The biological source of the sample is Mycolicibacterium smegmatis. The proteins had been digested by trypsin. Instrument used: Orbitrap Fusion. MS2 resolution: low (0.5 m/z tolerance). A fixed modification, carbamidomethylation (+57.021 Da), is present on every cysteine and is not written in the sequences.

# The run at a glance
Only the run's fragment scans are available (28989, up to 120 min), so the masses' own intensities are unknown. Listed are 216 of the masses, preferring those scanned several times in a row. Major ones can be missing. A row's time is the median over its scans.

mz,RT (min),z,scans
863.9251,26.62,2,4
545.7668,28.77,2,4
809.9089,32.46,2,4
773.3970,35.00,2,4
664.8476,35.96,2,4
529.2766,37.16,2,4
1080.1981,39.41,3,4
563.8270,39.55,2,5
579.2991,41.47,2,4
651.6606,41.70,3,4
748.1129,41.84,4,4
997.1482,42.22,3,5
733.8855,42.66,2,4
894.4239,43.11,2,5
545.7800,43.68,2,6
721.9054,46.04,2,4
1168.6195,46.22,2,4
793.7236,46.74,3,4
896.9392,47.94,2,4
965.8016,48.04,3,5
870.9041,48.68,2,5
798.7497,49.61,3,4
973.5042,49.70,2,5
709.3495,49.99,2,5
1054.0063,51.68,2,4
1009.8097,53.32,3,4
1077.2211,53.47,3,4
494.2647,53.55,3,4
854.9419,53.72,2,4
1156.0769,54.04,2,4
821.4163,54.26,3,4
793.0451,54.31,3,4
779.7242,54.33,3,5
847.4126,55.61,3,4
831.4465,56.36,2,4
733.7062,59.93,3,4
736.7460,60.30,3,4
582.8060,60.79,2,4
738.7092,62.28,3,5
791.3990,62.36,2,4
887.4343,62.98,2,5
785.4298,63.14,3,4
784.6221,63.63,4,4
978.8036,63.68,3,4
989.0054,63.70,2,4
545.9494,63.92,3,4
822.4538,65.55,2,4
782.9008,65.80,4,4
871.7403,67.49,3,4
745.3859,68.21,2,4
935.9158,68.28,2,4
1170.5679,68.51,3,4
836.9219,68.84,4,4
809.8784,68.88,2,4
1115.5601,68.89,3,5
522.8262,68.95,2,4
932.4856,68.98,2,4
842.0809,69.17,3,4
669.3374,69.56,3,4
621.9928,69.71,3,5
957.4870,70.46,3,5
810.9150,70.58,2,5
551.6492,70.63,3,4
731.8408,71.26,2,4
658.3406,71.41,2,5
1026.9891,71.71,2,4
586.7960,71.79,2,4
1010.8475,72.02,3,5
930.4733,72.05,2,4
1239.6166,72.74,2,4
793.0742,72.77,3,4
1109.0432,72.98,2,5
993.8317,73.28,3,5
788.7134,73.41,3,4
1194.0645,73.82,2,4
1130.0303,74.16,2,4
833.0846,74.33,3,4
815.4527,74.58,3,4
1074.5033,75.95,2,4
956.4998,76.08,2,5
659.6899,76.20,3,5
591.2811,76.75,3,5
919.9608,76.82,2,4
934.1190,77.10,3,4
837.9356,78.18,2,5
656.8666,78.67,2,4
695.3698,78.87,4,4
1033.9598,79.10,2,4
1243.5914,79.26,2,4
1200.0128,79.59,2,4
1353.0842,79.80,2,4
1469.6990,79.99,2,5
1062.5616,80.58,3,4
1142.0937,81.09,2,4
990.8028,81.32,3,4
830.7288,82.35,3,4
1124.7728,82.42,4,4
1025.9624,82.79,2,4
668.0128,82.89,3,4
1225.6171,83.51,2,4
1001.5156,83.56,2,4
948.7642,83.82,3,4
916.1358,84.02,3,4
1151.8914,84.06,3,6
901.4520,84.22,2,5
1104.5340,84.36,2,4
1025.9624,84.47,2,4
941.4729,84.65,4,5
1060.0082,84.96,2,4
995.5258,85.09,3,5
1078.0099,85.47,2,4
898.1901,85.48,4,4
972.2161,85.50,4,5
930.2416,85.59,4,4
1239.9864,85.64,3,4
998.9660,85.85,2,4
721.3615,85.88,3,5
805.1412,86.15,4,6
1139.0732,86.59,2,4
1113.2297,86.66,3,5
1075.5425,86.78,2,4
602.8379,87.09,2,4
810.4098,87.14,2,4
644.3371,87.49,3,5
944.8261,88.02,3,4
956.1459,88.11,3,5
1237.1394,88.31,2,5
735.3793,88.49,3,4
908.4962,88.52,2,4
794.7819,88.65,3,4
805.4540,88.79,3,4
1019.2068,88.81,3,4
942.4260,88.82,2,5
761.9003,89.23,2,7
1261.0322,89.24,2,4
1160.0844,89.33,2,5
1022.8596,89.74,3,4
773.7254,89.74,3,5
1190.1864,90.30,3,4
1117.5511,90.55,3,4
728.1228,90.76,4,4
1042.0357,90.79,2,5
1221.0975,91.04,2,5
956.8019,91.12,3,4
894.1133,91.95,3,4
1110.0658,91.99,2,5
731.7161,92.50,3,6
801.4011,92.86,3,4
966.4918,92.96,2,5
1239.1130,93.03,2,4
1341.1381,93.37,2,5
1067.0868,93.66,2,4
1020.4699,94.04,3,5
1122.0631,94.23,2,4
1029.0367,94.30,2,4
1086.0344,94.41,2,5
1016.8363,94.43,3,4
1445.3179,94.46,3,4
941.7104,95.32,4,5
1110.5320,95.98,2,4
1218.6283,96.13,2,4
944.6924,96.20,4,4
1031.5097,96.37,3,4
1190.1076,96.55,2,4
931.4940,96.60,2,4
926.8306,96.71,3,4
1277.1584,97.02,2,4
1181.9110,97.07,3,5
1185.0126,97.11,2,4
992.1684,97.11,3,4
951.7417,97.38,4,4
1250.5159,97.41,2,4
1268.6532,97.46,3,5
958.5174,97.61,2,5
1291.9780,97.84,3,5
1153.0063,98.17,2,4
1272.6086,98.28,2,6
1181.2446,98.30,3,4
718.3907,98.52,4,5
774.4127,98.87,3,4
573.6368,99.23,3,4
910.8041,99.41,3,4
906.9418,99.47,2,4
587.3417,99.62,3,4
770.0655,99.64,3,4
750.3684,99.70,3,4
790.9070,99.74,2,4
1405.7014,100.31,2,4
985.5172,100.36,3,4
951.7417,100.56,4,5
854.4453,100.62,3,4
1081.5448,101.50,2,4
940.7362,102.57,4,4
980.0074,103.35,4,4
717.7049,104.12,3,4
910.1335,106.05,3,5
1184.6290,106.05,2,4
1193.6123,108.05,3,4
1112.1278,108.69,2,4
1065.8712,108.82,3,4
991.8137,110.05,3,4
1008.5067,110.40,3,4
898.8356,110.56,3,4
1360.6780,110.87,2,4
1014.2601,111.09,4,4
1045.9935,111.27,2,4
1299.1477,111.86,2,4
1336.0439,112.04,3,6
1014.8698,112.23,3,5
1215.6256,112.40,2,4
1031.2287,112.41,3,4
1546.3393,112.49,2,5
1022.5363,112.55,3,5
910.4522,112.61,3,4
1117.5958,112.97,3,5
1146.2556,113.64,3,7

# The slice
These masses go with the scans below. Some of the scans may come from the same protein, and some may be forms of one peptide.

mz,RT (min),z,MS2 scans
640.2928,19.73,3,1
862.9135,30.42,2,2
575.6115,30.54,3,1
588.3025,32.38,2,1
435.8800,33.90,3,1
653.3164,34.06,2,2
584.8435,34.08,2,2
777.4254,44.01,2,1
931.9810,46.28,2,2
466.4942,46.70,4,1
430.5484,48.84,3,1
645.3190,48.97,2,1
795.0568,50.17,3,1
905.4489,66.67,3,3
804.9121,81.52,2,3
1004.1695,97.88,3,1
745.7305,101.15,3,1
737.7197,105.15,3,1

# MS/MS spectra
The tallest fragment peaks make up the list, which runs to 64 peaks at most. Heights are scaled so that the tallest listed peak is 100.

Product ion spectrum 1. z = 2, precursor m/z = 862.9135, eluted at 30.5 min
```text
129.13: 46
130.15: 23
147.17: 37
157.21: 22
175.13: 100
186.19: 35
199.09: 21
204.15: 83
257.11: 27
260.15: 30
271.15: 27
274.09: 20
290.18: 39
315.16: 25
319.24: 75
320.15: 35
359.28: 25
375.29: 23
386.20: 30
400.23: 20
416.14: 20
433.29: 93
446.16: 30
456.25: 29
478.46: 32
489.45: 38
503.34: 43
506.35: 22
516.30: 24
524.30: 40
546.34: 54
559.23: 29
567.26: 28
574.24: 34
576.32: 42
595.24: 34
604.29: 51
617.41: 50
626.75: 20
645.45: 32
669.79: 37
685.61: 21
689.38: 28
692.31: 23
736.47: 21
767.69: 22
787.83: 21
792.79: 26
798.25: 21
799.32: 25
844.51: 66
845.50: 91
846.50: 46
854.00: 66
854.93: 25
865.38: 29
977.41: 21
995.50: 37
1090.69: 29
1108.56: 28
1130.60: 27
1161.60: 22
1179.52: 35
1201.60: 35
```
Ions assigned: 129.13 y1-H2O | 147.17 y1 | 186.19 y2-H2O | 199.09 b2-H2O | 204.15 y2 | 257.11 b3-NH3 | 274.09 b3 | 319.24 y3 | 359.28 a4 | 416.14 y4-NH3 | 433.29 y4 | 506.35 b5-H2O | 524.30 b5 | 546.34 y5 | 567.26 a6 | 595.24 b6 | 617.41 y6 | 669.79 y13(2+) | 692.31 b7-H2O | 844.51 y8 | 854.00 precursor-H2O(2+) | 977.41 b10-H2O | 995.50 b10 | 1108.56 b11 | 1130.60 y11 | 1161.60 b12-H2O | 1179.52 b12 | 1201.60 y12
Call: ESGLHADGNNIAINDGK
Estimated probability: 99%
Runners-up: none

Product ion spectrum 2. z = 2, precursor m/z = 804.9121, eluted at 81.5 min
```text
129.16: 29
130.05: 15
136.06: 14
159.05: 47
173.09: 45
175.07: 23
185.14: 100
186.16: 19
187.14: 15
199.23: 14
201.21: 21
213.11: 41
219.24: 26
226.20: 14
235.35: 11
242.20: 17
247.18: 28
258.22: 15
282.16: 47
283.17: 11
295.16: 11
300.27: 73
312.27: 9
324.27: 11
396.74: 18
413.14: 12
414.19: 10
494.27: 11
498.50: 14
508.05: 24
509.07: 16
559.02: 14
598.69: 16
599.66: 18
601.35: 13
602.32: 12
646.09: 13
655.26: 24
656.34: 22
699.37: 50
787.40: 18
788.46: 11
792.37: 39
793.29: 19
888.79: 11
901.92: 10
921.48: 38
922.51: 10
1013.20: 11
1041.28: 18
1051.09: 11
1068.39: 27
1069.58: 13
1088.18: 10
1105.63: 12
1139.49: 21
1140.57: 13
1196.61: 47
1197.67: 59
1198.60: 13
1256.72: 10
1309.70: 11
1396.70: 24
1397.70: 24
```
Ions assigned: 175.07 y1 | 185.14 a2 | 213.11 b2 | 282.16 b3-H2O | 300.27 b3 | 413.14 b4 | 508.05 y4 | 598.69 y10(2+) | 655.26 y5 | 792.37 y6 | 793.29 y6 M+1 | 921.48 y7 | 922.51 y7 M+1 | 1068.39 y8 | 1069.58 y8 M+1 | 1139.49 y9 | 1196.61 y10 | 1309.70 y11 | 1396.70 y12 | 1397.70 y12 M+1
Call: IVSIGAFEHFGFER
Estimated probability: 99%
Runners-up: none

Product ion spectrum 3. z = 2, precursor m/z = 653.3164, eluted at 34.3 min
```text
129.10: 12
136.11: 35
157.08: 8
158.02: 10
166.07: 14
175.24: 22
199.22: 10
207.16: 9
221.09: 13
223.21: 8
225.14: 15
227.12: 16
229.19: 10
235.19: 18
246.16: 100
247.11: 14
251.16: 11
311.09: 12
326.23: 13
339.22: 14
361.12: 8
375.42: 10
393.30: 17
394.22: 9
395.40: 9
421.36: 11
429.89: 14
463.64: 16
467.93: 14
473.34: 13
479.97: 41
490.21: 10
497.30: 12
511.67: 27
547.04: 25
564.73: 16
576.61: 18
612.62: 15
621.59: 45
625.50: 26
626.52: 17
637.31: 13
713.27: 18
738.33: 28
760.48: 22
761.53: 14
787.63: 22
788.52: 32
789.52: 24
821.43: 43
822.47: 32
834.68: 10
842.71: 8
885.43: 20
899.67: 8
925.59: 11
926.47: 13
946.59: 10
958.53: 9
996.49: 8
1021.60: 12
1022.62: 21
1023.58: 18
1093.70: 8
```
Ions assigned: 157.08 y1-H2O | 175.24 y1 | 229.19 y2-NH3 | 246.16 y2 | 361.12 y3 | 393.30 a4 | 421.36 b4 | 473.34 y4-NH3 or b8(2+) | 490.21 y4 | 637.31 y5 | 738.33 y6 | 885.43 y7 | 1022.62 y8
Call: LGLHM[Oxidation]TFEDAR
Estimated probability: 99%
Runners-up: none

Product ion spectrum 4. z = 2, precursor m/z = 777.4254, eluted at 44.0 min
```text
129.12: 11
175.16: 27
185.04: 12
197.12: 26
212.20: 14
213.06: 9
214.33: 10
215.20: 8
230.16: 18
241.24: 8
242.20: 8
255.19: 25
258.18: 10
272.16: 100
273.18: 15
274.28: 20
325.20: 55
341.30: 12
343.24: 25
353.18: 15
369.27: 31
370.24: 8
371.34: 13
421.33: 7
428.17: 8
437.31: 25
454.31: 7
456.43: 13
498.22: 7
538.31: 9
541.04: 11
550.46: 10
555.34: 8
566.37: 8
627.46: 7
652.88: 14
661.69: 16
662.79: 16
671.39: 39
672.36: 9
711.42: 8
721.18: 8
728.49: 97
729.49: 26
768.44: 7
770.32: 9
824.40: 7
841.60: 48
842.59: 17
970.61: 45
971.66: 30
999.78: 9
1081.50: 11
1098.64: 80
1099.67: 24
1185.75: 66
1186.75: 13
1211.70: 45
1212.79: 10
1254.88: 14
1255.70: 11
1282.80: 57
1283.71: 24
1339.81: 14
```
Ions assigned: 175.16 y1 | 197.12 b2-H2O | 215.20 b2 | 274.28 y2 | 325.20 b3-H2O | 343.24 b3 | 421.33 y7(2+) | 437.31 y3 | 456.43 b4 | 541.04 y9-H2O(2+) | 566.37 b5-H2O | 671.39 y5 | 672.36 y5 M+1 | 711.42 y6-NH3 | 721.18 y12(2+) | 728.49 y6 | 729.49 y6 M+1 | 768.44 precursor-H2O(2+) | 824.40 y7-NH3 | 841.60 y7 | 842.59 y7 M+1 | 970.61 y8 | 971.66 y8 M+1 | 1098.64 y9 | 1211.70 y10 | 1212.79 y10 M+1 | 1339.81 y11
Call: LTQLQEIGPHYVR
Estimated probability: 99%
Runners-up: none

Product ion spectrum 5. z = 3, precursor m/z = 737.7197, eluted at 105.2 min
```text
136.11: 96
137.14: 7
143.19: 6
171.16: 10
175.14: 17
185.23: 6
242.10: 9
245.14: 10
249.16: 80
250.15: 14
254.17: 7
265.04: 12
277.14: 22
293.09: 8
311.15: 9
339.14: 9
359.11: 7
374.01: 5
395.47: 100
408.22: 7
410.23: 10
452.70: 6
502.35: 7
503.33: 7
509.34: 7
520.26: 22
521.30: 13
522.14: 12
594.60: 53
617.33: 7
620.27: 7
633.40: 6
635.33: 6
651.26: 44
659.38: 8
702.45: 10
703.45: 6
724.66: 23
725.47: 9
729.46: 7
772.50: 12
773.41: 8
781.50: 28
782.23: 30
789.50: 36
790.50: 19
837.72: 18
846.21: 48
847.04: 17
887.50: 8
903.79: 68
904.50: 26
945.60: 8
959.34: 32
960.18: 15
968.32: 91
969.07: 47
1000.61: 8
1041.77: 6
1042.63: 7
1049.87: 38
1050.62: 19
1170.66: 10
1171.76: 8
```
Ions assigned: 136.11 Imm-Y | 175.14 y1 | 249.16 a2 | 277.14 b2 | 395.47 y6(2+) | 452.70 y7(2+) | 502.35 y4-H2O | 509.34 y8(2+) | 520.26 y4 | 594.60 y10(2+) | 651.26 y11(2+) | 659.38 y5-NH3 | 724.66 y12(2+) | 772.50 y13-H2O(2+) or y6-NH3 | 781.50 y13(2+) | 789.50 y6 | 790.50 y6 M+1 | 846.21 y14(2+) | 887.50 y7-NH3 | 903.79 y15(2+) | 904.50 y7 | 968.32 y16(2+) or b16(2+) | 1000.61 y8-NH3 | 1049.87 y17(2+) | 1170.66 y10-NH3 | 1171.76 y10-NH3 M+1
Call: IYEDENFLGILDIRPFTR
Estimated probability: 99%
Runners-up: none

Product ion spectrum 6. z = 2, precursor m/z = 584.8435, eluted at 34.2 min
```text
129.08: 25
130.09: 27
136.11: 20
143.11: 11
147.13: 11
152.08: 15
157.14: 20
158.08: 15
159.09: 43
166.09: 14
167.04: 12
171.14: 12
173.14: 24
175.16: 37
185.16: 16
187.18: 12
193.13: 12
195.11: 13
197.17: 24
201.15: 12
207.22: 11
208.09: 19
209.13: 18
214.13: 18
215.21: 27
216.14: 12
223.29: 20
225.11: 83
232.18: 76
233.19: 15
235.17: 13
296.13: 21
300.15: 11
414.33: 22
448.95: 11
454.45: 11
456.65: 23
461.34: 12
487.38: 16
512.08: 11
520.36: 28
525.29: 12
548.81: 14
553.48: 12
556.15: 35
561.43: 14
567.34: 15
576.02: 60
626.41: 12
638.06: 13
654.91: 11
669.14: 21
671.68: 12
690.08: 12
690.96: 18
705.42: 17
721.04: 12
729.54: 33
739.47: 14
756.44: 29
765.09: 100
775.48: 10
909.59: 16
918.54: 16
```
Ions assigned: 157.14 y1-H2O | 175.16 y1 | 214.13 y2-H2O | 215.21 a2 | 225.11 b2-H2O | 232.18 y2 | 300.15 b3 | 487.38 y5 | 520.36 y10(2+) | 576.02 precursor-H2O(2+) | 626.41 y6-NH3 | 739.47 y7-NH3 | 756.44 y7 | 909.59 y9-NH3 or a9
Call: ELGLIRPSAGR
Estimated probability: 99%
Runners-up: none

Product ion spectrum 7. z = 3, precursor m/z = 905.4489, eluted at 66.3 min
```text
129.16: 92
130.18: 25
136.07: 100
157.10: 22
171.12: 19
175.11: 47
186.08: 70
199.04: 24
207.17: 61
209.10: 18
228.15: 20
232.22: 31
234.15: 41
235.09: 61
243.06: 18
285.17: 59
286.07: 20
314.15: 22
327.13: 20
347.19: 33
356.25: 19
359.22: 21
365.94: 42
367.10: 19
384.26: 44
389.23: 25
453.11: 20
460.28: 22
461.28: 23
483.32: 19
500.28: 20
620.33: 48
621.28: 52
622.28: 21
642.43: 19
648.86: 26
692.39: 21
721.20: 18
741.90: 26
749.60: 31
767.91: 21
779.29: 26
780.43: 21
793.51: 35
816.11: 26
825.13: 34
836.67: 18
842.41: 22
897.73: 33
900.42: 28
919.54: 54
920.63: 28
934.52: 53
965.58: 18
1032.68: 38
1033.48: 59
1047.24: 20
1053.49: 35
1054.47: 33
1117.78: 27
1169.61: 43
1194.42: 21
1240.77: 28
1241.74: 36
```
Ions assigned: no assignments
Call: no reliable match

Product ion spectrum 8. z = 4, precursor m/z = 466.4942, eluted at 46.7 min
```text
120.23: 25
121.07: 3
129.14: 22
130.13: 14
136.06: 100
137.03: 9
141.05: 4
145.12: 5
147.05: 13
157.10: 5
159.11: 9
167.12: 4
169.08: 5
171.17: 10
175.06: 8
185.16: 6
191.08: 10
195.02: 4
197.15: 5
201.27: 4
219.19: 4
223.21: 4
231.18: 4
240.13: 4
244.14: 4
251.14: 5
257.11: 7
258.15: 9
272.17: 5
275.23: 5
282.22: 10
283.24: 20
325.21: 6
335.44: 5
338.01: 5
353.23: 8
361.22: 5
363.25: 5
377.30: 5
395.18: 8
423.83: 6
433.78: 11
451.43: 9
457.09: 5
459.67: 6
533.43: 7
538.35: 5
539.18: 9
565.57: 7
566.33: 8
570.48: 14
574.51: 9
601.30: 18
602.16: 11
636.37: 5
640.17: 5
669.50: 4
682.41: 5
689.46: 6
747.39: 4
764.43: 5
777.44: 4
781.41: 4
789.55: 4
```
Ions assigned: 120.23 Imm-F | 129.14 y1-H2O | 136.06 Imm-Y | 147.05 y1 | 258.15 y2-NH3 | 275.23 y2 | 283.24 a2 | 451.43 y7(2+) | 601.30 y10(2+) | 636.37 y5 | 669.50 y11(2+) | 764.43 y6
Call: YFASGHISVHQFTLQK
Estimated probability: 99%
Runners-up: none

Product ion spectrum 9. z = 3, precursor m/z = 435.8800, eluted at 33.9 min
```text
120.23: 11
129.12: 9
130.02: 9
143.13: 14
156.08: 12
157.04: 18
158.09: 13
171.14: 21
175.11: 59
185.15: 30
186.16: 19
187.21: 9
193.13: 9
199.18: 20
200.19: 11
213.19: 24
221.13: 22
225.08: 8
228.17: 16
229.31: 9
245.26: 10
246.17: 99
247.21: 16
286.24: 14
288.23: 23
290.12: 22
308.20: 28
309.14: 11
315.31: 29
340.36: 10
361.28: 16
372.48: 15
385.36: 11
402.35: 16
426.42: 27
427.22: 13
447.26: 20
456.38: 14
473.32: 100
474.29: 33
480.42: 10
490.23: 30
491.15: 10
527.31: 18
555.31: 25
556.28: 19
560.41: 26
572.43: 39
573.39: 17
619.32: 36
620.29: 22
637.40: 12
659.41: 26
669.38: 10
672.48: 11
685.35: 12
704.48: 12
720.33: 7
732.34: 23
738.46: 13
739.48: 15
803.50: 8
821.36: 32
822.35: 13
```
The same neutral mass as scan 3, in a different charge state and at about the same time. Recurring here: scan 3's y1, y2, y3, y4, y5 and y6.
Ions assigned: 120.23 Imm-F | 143.13 a2 | 171.14 b2 | 175.11 y1 | 228.17 y2-H2O | 246.17 y2 | 361.28 y3 | 473.32 b8(2+) | 490.23 y4 | 491.15 y4 M+1 | 637.40 y5 | 669.38 b6 | 720.33 y6-H2O | 738.46 y6
Call: LGLHM[Oxidation]TFEDAR
Estimated probability: 99%
Runners-up: none

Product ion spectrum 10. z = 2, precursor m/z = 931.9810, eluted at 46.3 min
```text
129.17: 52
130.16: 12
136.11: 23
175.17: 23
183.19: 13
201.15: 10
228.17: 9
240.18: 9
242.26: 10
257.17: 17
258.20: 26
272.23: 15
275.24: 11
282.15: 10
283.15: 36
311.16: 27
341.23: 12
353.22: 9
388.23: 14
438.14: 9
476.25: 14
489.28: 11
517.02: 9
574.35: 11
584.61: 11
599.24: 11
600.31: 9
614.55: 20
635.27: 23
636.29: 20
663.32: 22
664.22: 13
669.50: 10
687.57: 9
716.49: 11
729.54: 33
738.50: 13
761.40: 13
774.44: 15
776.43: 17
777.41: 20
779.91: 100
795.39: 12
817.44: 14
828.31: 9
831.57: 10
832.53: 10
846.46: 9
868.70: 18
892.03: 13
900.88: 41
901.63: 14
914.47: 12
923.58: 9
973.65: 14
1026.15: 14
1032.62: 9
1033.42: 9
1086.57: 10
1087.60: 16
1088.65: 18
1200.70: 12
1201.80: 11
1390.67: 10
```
Ions assigned: 129.17 y1-H2O | 257.17 y2-H2O | 258.20 y2-NH3 | 275.24 y2 | 283.15 a2 | 311.16 b2 | 388.23 y3 | 489.28 y4 | 635.27 a6 | 663.32 b6 | 669.50 y11(2+) | 729.54 b13-H2O(2+) | 738.50 b13(2+) | 776.43 b7 | 901.63 y7 | 1087.60 y9 | 1200.70 y10 | 1201.80 y10 M+1
Call: YFASGHISVHQFTLQK
Estimated probability: 99%
Runners-up: none

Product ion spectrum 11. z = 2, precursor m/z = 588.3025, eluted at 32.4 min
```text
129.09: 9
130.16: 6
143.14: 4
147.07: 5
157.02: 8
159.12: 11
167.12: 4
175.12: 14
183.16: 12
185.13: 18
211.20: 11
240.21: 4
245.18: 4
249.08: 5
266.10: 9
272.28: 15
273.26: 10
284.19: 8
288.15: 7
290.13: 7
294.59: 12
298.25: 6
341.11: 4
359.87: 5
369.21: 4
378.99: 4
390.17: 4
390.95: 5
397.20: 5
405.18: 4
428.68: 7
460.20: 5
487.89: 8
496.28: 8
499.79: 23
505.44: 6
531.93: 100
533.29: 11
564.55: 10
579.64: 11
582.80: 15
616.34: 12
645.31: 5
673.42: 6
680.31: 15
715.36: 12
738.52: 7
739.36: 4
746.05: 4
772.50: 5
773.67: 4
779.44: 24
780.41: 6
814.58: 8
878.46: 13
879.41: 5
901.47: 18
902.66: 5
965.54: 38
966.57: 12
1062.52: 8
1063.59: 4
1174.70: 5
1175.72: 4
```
Ions assigned: 129.09 y1-H2O | 147.07 y1 | 183.16 a2 | 211.20 b2 | 298.25 b3 | 369.21 a4 | 390.17 y6(2+) | 397.20 b4 | 496.28 b5 | 531.93 y9(2+) | 533.29 y4 | 579.64 precursor-H2O(2+) | 680.31 y5 | 772.50 b7 | 779.44 y6 | 780.41 y6 M+1 | 878.46 y7 | 879.41 y7 M+1 | 965.54 y8 | 966.57 y8 M+1 | 1062.52 y9 | 1063.59 y9 M+1
Call: LPSVVM[Oxidation]EQEK
Estimated probability: 99%
Runners-up: none

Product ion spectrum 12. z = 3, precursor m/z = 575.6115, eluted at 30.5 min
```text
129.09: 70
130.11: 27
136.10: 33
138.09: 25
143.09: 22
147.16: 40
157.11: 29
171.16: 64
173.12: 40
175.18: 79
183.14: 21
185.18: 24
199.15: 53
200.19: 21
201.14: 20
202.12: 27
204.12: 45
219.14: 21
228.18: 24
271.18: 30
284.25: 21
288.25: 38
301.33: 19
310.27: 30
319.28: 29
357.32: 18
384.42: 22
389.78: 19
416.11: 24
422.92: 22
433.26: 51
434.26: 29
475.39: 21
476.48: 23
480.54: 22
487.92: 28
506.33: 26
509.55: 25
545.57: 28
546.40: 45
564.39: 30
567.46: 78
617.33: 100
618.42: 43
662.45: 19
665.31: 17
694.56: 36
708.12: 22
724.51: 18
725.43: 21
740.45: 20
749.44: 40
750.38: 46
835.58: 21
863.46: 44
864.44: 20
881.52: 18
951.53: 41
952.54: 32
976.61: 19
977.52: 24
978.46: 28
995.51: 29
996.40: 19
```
Same neutral mass as scan 1, at another charge and at about the same time. Recurring here: that scan's b10, y1, y2, y3, y4, y5 and y6.
Ions assigned: 129.09 y1-H2O | 147.16 y1 | 199.15 b2-H2O | 204.12 y2 | 319.28 y3 | 384.42 b8(2+) | 422.92 y8(2+) | 433.26 y4 | 506.33 b5-H2O | 546.40 y5 | 617.33 y6 | 618.42 y6 M+1 | 881.52 b9 | 995.51 b10 | 996.40 b10 M+1
Call: ESGLHADGNNIAINDGK
Estimated probability: 99%
Runners-up: none

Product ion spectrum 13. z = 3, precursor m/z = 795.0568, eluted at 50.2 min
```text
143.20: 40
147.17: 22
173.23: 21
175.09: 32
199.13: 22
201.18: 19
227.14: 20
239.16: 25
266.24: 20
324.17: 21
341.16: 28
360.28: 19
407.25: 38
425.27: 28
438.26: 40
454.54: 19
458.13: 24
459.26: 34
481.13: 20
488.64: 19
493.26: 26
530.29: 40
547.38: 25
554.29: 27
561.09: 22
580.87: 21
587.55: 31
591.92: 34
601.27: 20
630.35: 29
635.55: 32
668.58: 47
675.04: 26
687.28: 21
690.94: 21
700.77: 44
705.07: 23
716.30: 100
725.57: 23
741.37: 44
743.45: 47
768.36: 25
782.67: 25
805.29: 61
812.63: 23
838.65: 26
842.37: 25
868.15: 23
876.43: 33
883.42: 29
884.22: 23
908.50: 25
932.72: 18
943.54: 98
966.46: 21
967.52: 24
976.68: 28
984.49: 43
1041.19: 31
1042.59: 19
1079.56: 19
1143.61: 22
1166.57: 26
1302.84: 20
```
Ions assigned: 175.09 y1 | 239.16 b2 | 360.28 y3 | 459.26 y4 | 530.29 y5 | 554.29 b5 | 580.87 b11-H2O(2+) | 601.27 y6 | 700.77 y14(2+) | 705.07 b13(2+) | 768.36 b7 | 805.29 y8 | 876.43 y9 | 883.42 b8 | 966.46 b9-H2O | 984.49 b9 | 1041.19 b21(2+)
Call: THTVDLTDTPPETVAGM[Oxidation]AAVGQR
Estimated probability: 99%
Runners-up: none

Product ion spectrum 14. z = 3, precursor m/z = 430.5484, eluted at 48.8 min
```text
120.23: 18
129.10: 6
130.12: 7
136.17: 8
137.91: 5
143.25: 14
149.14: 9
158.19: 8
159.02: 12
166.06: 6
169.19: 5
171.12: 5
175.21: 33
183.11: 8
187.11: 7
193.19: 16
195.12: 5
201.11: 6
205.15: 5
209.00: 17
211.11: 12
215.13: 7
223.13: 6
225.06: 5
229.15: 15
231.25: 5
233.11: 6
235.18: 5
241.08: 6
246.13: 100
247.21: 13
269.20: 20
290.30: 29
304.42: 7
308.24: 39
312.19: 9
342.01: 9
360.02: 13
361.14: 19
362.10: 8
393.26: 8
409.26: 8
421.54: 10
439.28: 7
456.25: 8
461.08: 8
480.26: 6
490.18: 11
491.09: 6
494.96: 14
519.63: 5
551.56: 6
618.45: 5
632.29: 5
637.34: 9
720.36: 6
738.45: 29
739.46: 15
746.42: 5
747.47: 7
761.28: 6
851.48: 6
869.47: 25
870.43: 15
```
Against scan 9, this peptide measures about 15.99 Da lighter. The peaks in common include that scan's b2, y1, y2, y3, y4, y5 and y6.
Ions assigned: 120.23 Imm-F | 143.25 a2 | 158.19 y1-NH3 | 171.12 b2 | 175.21 y1 | 211.11 b4(2+) | 229.15 y2-NH3 | 246.13 y2 | 361.14 y3 | 393.26 y10(3+) or a4 | 490.18 y4 | 494.96 y8-H2O(2+) | 637.34 y5 | 738.45 y6 | 739.46 y6 M+1 | 869.47 y7 | 870.43 y7 M+1
Call: LGLHMTFEDAR
Estimated probability: 99%
Runners-up: none

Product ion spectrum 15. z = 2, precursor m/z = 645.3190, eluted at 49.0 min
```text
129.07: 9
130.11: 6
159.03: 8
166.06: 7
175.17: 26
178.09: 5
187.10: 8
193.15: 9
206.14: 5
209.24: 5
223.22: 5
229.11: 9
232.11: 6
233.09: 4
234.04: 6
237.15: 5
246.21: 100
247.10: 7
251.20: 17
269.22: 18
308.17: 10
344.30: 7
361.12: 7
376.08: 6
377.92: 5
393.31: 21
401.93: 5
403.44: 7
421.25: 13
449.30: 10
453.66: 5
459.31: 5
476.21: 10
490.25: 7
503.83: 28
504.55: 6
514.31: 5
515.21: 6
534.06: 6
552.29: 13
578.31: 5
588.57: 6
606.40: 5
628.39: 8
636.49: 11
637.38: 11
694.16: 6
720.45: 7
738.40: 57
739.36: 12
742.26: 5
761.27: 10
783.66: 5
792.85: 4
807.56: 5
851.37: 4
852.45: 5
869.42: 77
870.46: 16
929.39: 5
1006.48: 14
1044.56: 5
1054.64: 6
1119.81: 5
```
The same neutral mass as scan 14, at another charge and at about the same time. The peaks in common include scan 14's y1, y2, y4, y5, y6 and y7.
Ions assigned: 175.17 y1 | 229.11 y2-NH3 | 246.21 y2 | 393.31 a4 | 421.25 b4 | 490.25 y4 | 503.83 y8(2+) | 552.29 b5 | 636.49 precursor-H2O(2+) | 637.38 y5 | 720.45 y6-H2O | 738.40 y6 | 739.36 y6 M+1 | 851.37 y7-H2O | 852.45 y7-NH3 | 869.42 y7 | 870.46 y7 M+1 | 929.39 b8 | 1006.48 y8 | 1044.56 b9
Call: LGLHMTFEDAR
Estimated probability: 99%
Runners-up: none

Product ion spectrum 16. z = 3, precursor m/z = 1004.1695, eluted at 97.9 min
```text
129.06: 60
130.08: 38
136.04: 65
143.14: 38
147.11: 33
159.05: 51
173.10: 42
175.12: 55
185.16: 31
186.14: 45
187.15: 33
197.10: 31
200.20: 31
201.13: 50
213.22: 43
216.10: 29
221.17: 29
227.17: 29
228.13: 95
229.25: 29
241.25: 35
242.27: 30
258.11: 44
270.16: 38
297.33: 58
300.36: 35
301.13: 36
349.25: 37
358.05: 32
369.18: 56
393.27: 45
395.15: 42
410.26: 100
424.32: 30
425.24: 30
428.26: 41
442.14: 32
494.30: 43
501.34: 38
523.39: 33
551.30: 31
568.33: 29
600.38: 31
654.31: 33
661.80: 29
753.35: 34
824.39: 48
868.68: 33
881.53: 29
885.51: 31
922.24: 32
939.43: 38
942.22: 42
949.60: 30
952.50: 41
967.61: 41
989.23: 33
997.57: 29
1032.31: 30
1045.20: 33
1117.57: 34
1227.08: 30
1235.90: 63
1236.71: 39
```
Ions assigned: 129.06 y1-H2O | 136.04 Imm-Y | 147.11 y1 | 200.20 a2 | 216.10 y2-H2O | 228.13 b2 | 428.26 b4 | 494.30 y4 | 654.31 y5 | 753.35 y6 | 824.39 y23(3+) | 881.53 y7 | 1235.90 y23(2+)
Call: LNVTIPGVDQATAQAIVDDAHQVCPYSK
Estimated probability: 90%
Runners-up: none

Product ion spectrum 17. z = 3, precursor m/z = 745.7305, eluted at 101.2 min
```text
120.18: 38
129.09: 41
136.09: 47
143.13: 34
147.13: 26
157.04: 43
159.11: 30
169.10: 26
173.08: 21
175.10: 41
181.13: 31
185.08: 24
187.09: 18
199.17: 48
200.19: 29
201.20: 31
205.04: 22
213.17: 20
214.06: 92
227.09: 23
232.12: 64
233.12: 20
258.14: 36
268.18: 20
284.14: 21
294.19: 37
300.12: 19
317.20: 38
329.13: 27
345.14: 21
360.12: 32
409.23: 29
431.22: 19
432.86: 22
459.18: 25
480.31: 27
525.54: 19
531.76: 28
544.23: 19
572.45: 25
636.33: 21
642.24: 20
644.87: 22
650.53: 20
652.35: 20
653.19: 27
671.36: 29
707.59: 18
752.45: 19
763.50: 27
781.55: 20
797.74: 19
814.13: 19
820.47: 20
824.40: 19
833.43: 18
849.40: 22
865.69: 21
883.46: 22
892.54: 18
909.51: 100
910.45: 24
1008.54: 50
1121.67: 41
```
Ions assigned: 120.18 Imm-F | 147.13 a2 | 157.04 b2-H2O or y1-H2O | 175.10 y1 or b2 | 214.06 b3-H2O | 232.12 b3 | 294.19 y2-H2O | 345.14 b4 | 409.23 y3 | 480.31 y4 | 652.35 y6 | 781.55 y7 or y15-H2O(2+) | 909.51 y9 | 910.45 y9 M+1 | 1008.54 y10 | 1121.67 y11
Call: SSGLPTLPDFVLVGAEATAPHR
Estimated probability: 99%
Runners-up: none

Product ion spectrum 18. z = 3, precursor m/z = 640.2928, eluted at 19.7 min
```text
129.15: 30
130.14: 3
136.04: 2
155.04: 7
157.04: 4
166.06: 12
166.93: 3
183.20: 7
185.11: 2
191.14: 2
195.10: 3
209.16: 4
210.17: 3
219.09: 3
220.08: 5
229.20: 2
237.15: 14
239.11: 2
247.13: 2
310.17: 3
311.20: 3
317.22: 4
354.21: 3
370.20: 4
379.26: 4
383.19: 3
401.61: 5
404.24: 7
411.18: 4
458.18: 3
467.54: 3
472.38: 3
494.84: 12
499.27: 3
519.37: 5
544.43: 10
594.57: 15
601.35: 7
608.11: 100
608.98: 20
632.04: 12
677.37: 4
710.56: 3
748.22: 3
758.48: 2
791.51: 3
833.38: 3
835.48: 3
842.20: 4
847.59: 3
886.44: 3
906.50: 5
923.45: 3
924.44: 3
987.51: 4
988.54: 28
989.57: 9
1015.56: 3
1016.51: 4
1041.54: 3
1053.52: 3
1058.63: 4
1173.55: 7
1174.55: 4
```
Ions assigned: 209.16 a2 | 237.15 b2 | 310.17 a3 | 404.24 y4 | 519.37 y5 | 758.48 b14(2+) | 791.51 y15(2+) | 886.44 y8 | 987.51 y9 | 1058.63 y10 | 1173.55 y11 | 1174.55 y11 M+1
Call: VHTDGHVDATEHTDAGTR
Estimated probability: 99%
Runners-up: none

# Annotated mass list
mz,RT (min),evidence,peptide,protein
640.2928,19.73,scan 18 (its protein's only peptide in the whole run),VHTDGHVDATEHTDAGTR,hflX (rests on one peptide)
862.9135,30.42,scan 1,ESGLHADGNNIAINDGK,Histidine triad (HIT) protein (I7GEJ9)
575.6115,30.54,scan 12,ESGLHADGNNIAINDGK,Histidine triad (HIT) protein (I7GEJ9)
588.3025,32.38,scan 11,LPSVVM[Oxidation]EQEK,Cyclopropane-fatty-acyl-phospholipid synthase 1 (A0QS49)
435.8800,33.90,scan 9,LGLHM[Oxidation]TFEDAR,Cyclopropane-fatty-acyl-phospholipid synthase 1 (A0QS49)
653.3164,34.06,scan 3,LGLHM[Oxidation]TFEDAR,Cyclopropane-fatty-acyl-phospholipid synthase 1 (A0QS49)
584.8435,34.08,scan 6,ELGLIRPSAGR,DUF4007 domain-containing protein (A0QRU6)
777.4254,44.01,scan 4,LTQLQEIGPHYVR,Cyclopropane-fatty-acyl-phospholipid synthase 1 (A0QS49)
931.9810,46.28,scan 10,YFASGHISVHQFTLQK,Cyclopropane-fatty-acyl-phospholipid synthase 1 (A0QS49)
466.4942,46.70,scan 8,YFASGHISVHQFTLQK,Cyclopropane-fatty-acyl-phospholipid synthase 1 (A0QS49)
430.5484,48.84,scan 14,LGLHMTFEDAR,Cyclopropane-fatty-acyl-phospholipid synthase 1 (A0QS49)
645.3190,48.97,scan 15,LGLHMTFEDAR,Cyclopropane-fatty-acyl-phospholipid synthase 1 (A0QS49)
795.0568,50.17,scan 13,THTVDLTDTPPETVAGM[Oxidation]AAVGQR,Histidine triad (HIT) protein (I7GEJ9)
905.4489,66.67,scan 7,no label,-
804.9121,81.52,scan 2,IVSIGAFEHFGFER,Cyclopropane-fatty-acyl-phospholipid synthase 1 (A0QS49)
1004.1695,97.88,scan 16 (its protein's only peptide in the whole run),LNVTIPGVDQATAQAIVDDAHQVCPYSK,Uncharacterized protein (A0QPM2) (rests on one peptide)
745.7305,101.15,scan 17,SSGLPTLPDFVLVGAEATAPHR,DUF4007 domain-containing protein (A0QRU6)
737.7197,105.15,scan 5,IYEDENFLGILDIRPFTR,Histidine triad (HIT) protein (I7GEJ9)

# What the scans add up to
- Scans 1, 5, 12 and 13: 3 peptides of Histidine triad (HIT) protein (MSMEI_4900, I7GEJ9). These scans cover residues 18-35, 44-66 and 73-89 of its 145 residues.
- Scans 2, 3, 4, 8, 9, 10, 11, 14 and 15: 5 peptides of Cyclopropane-fatty-acyl-phospholipid synthase 1 (MSMEG_1350, A0QS49). These scans cover residues 132-145, 179-189, 204-213, 221-233 and 271-286 of its 286 residues.
- Scans 6 and 17: 2 peptides of DUF4007 domain-containing protein (MSMEG_1243, A0QRU6). These scans cover residues 194-204 and 312-333 of its 357 residues.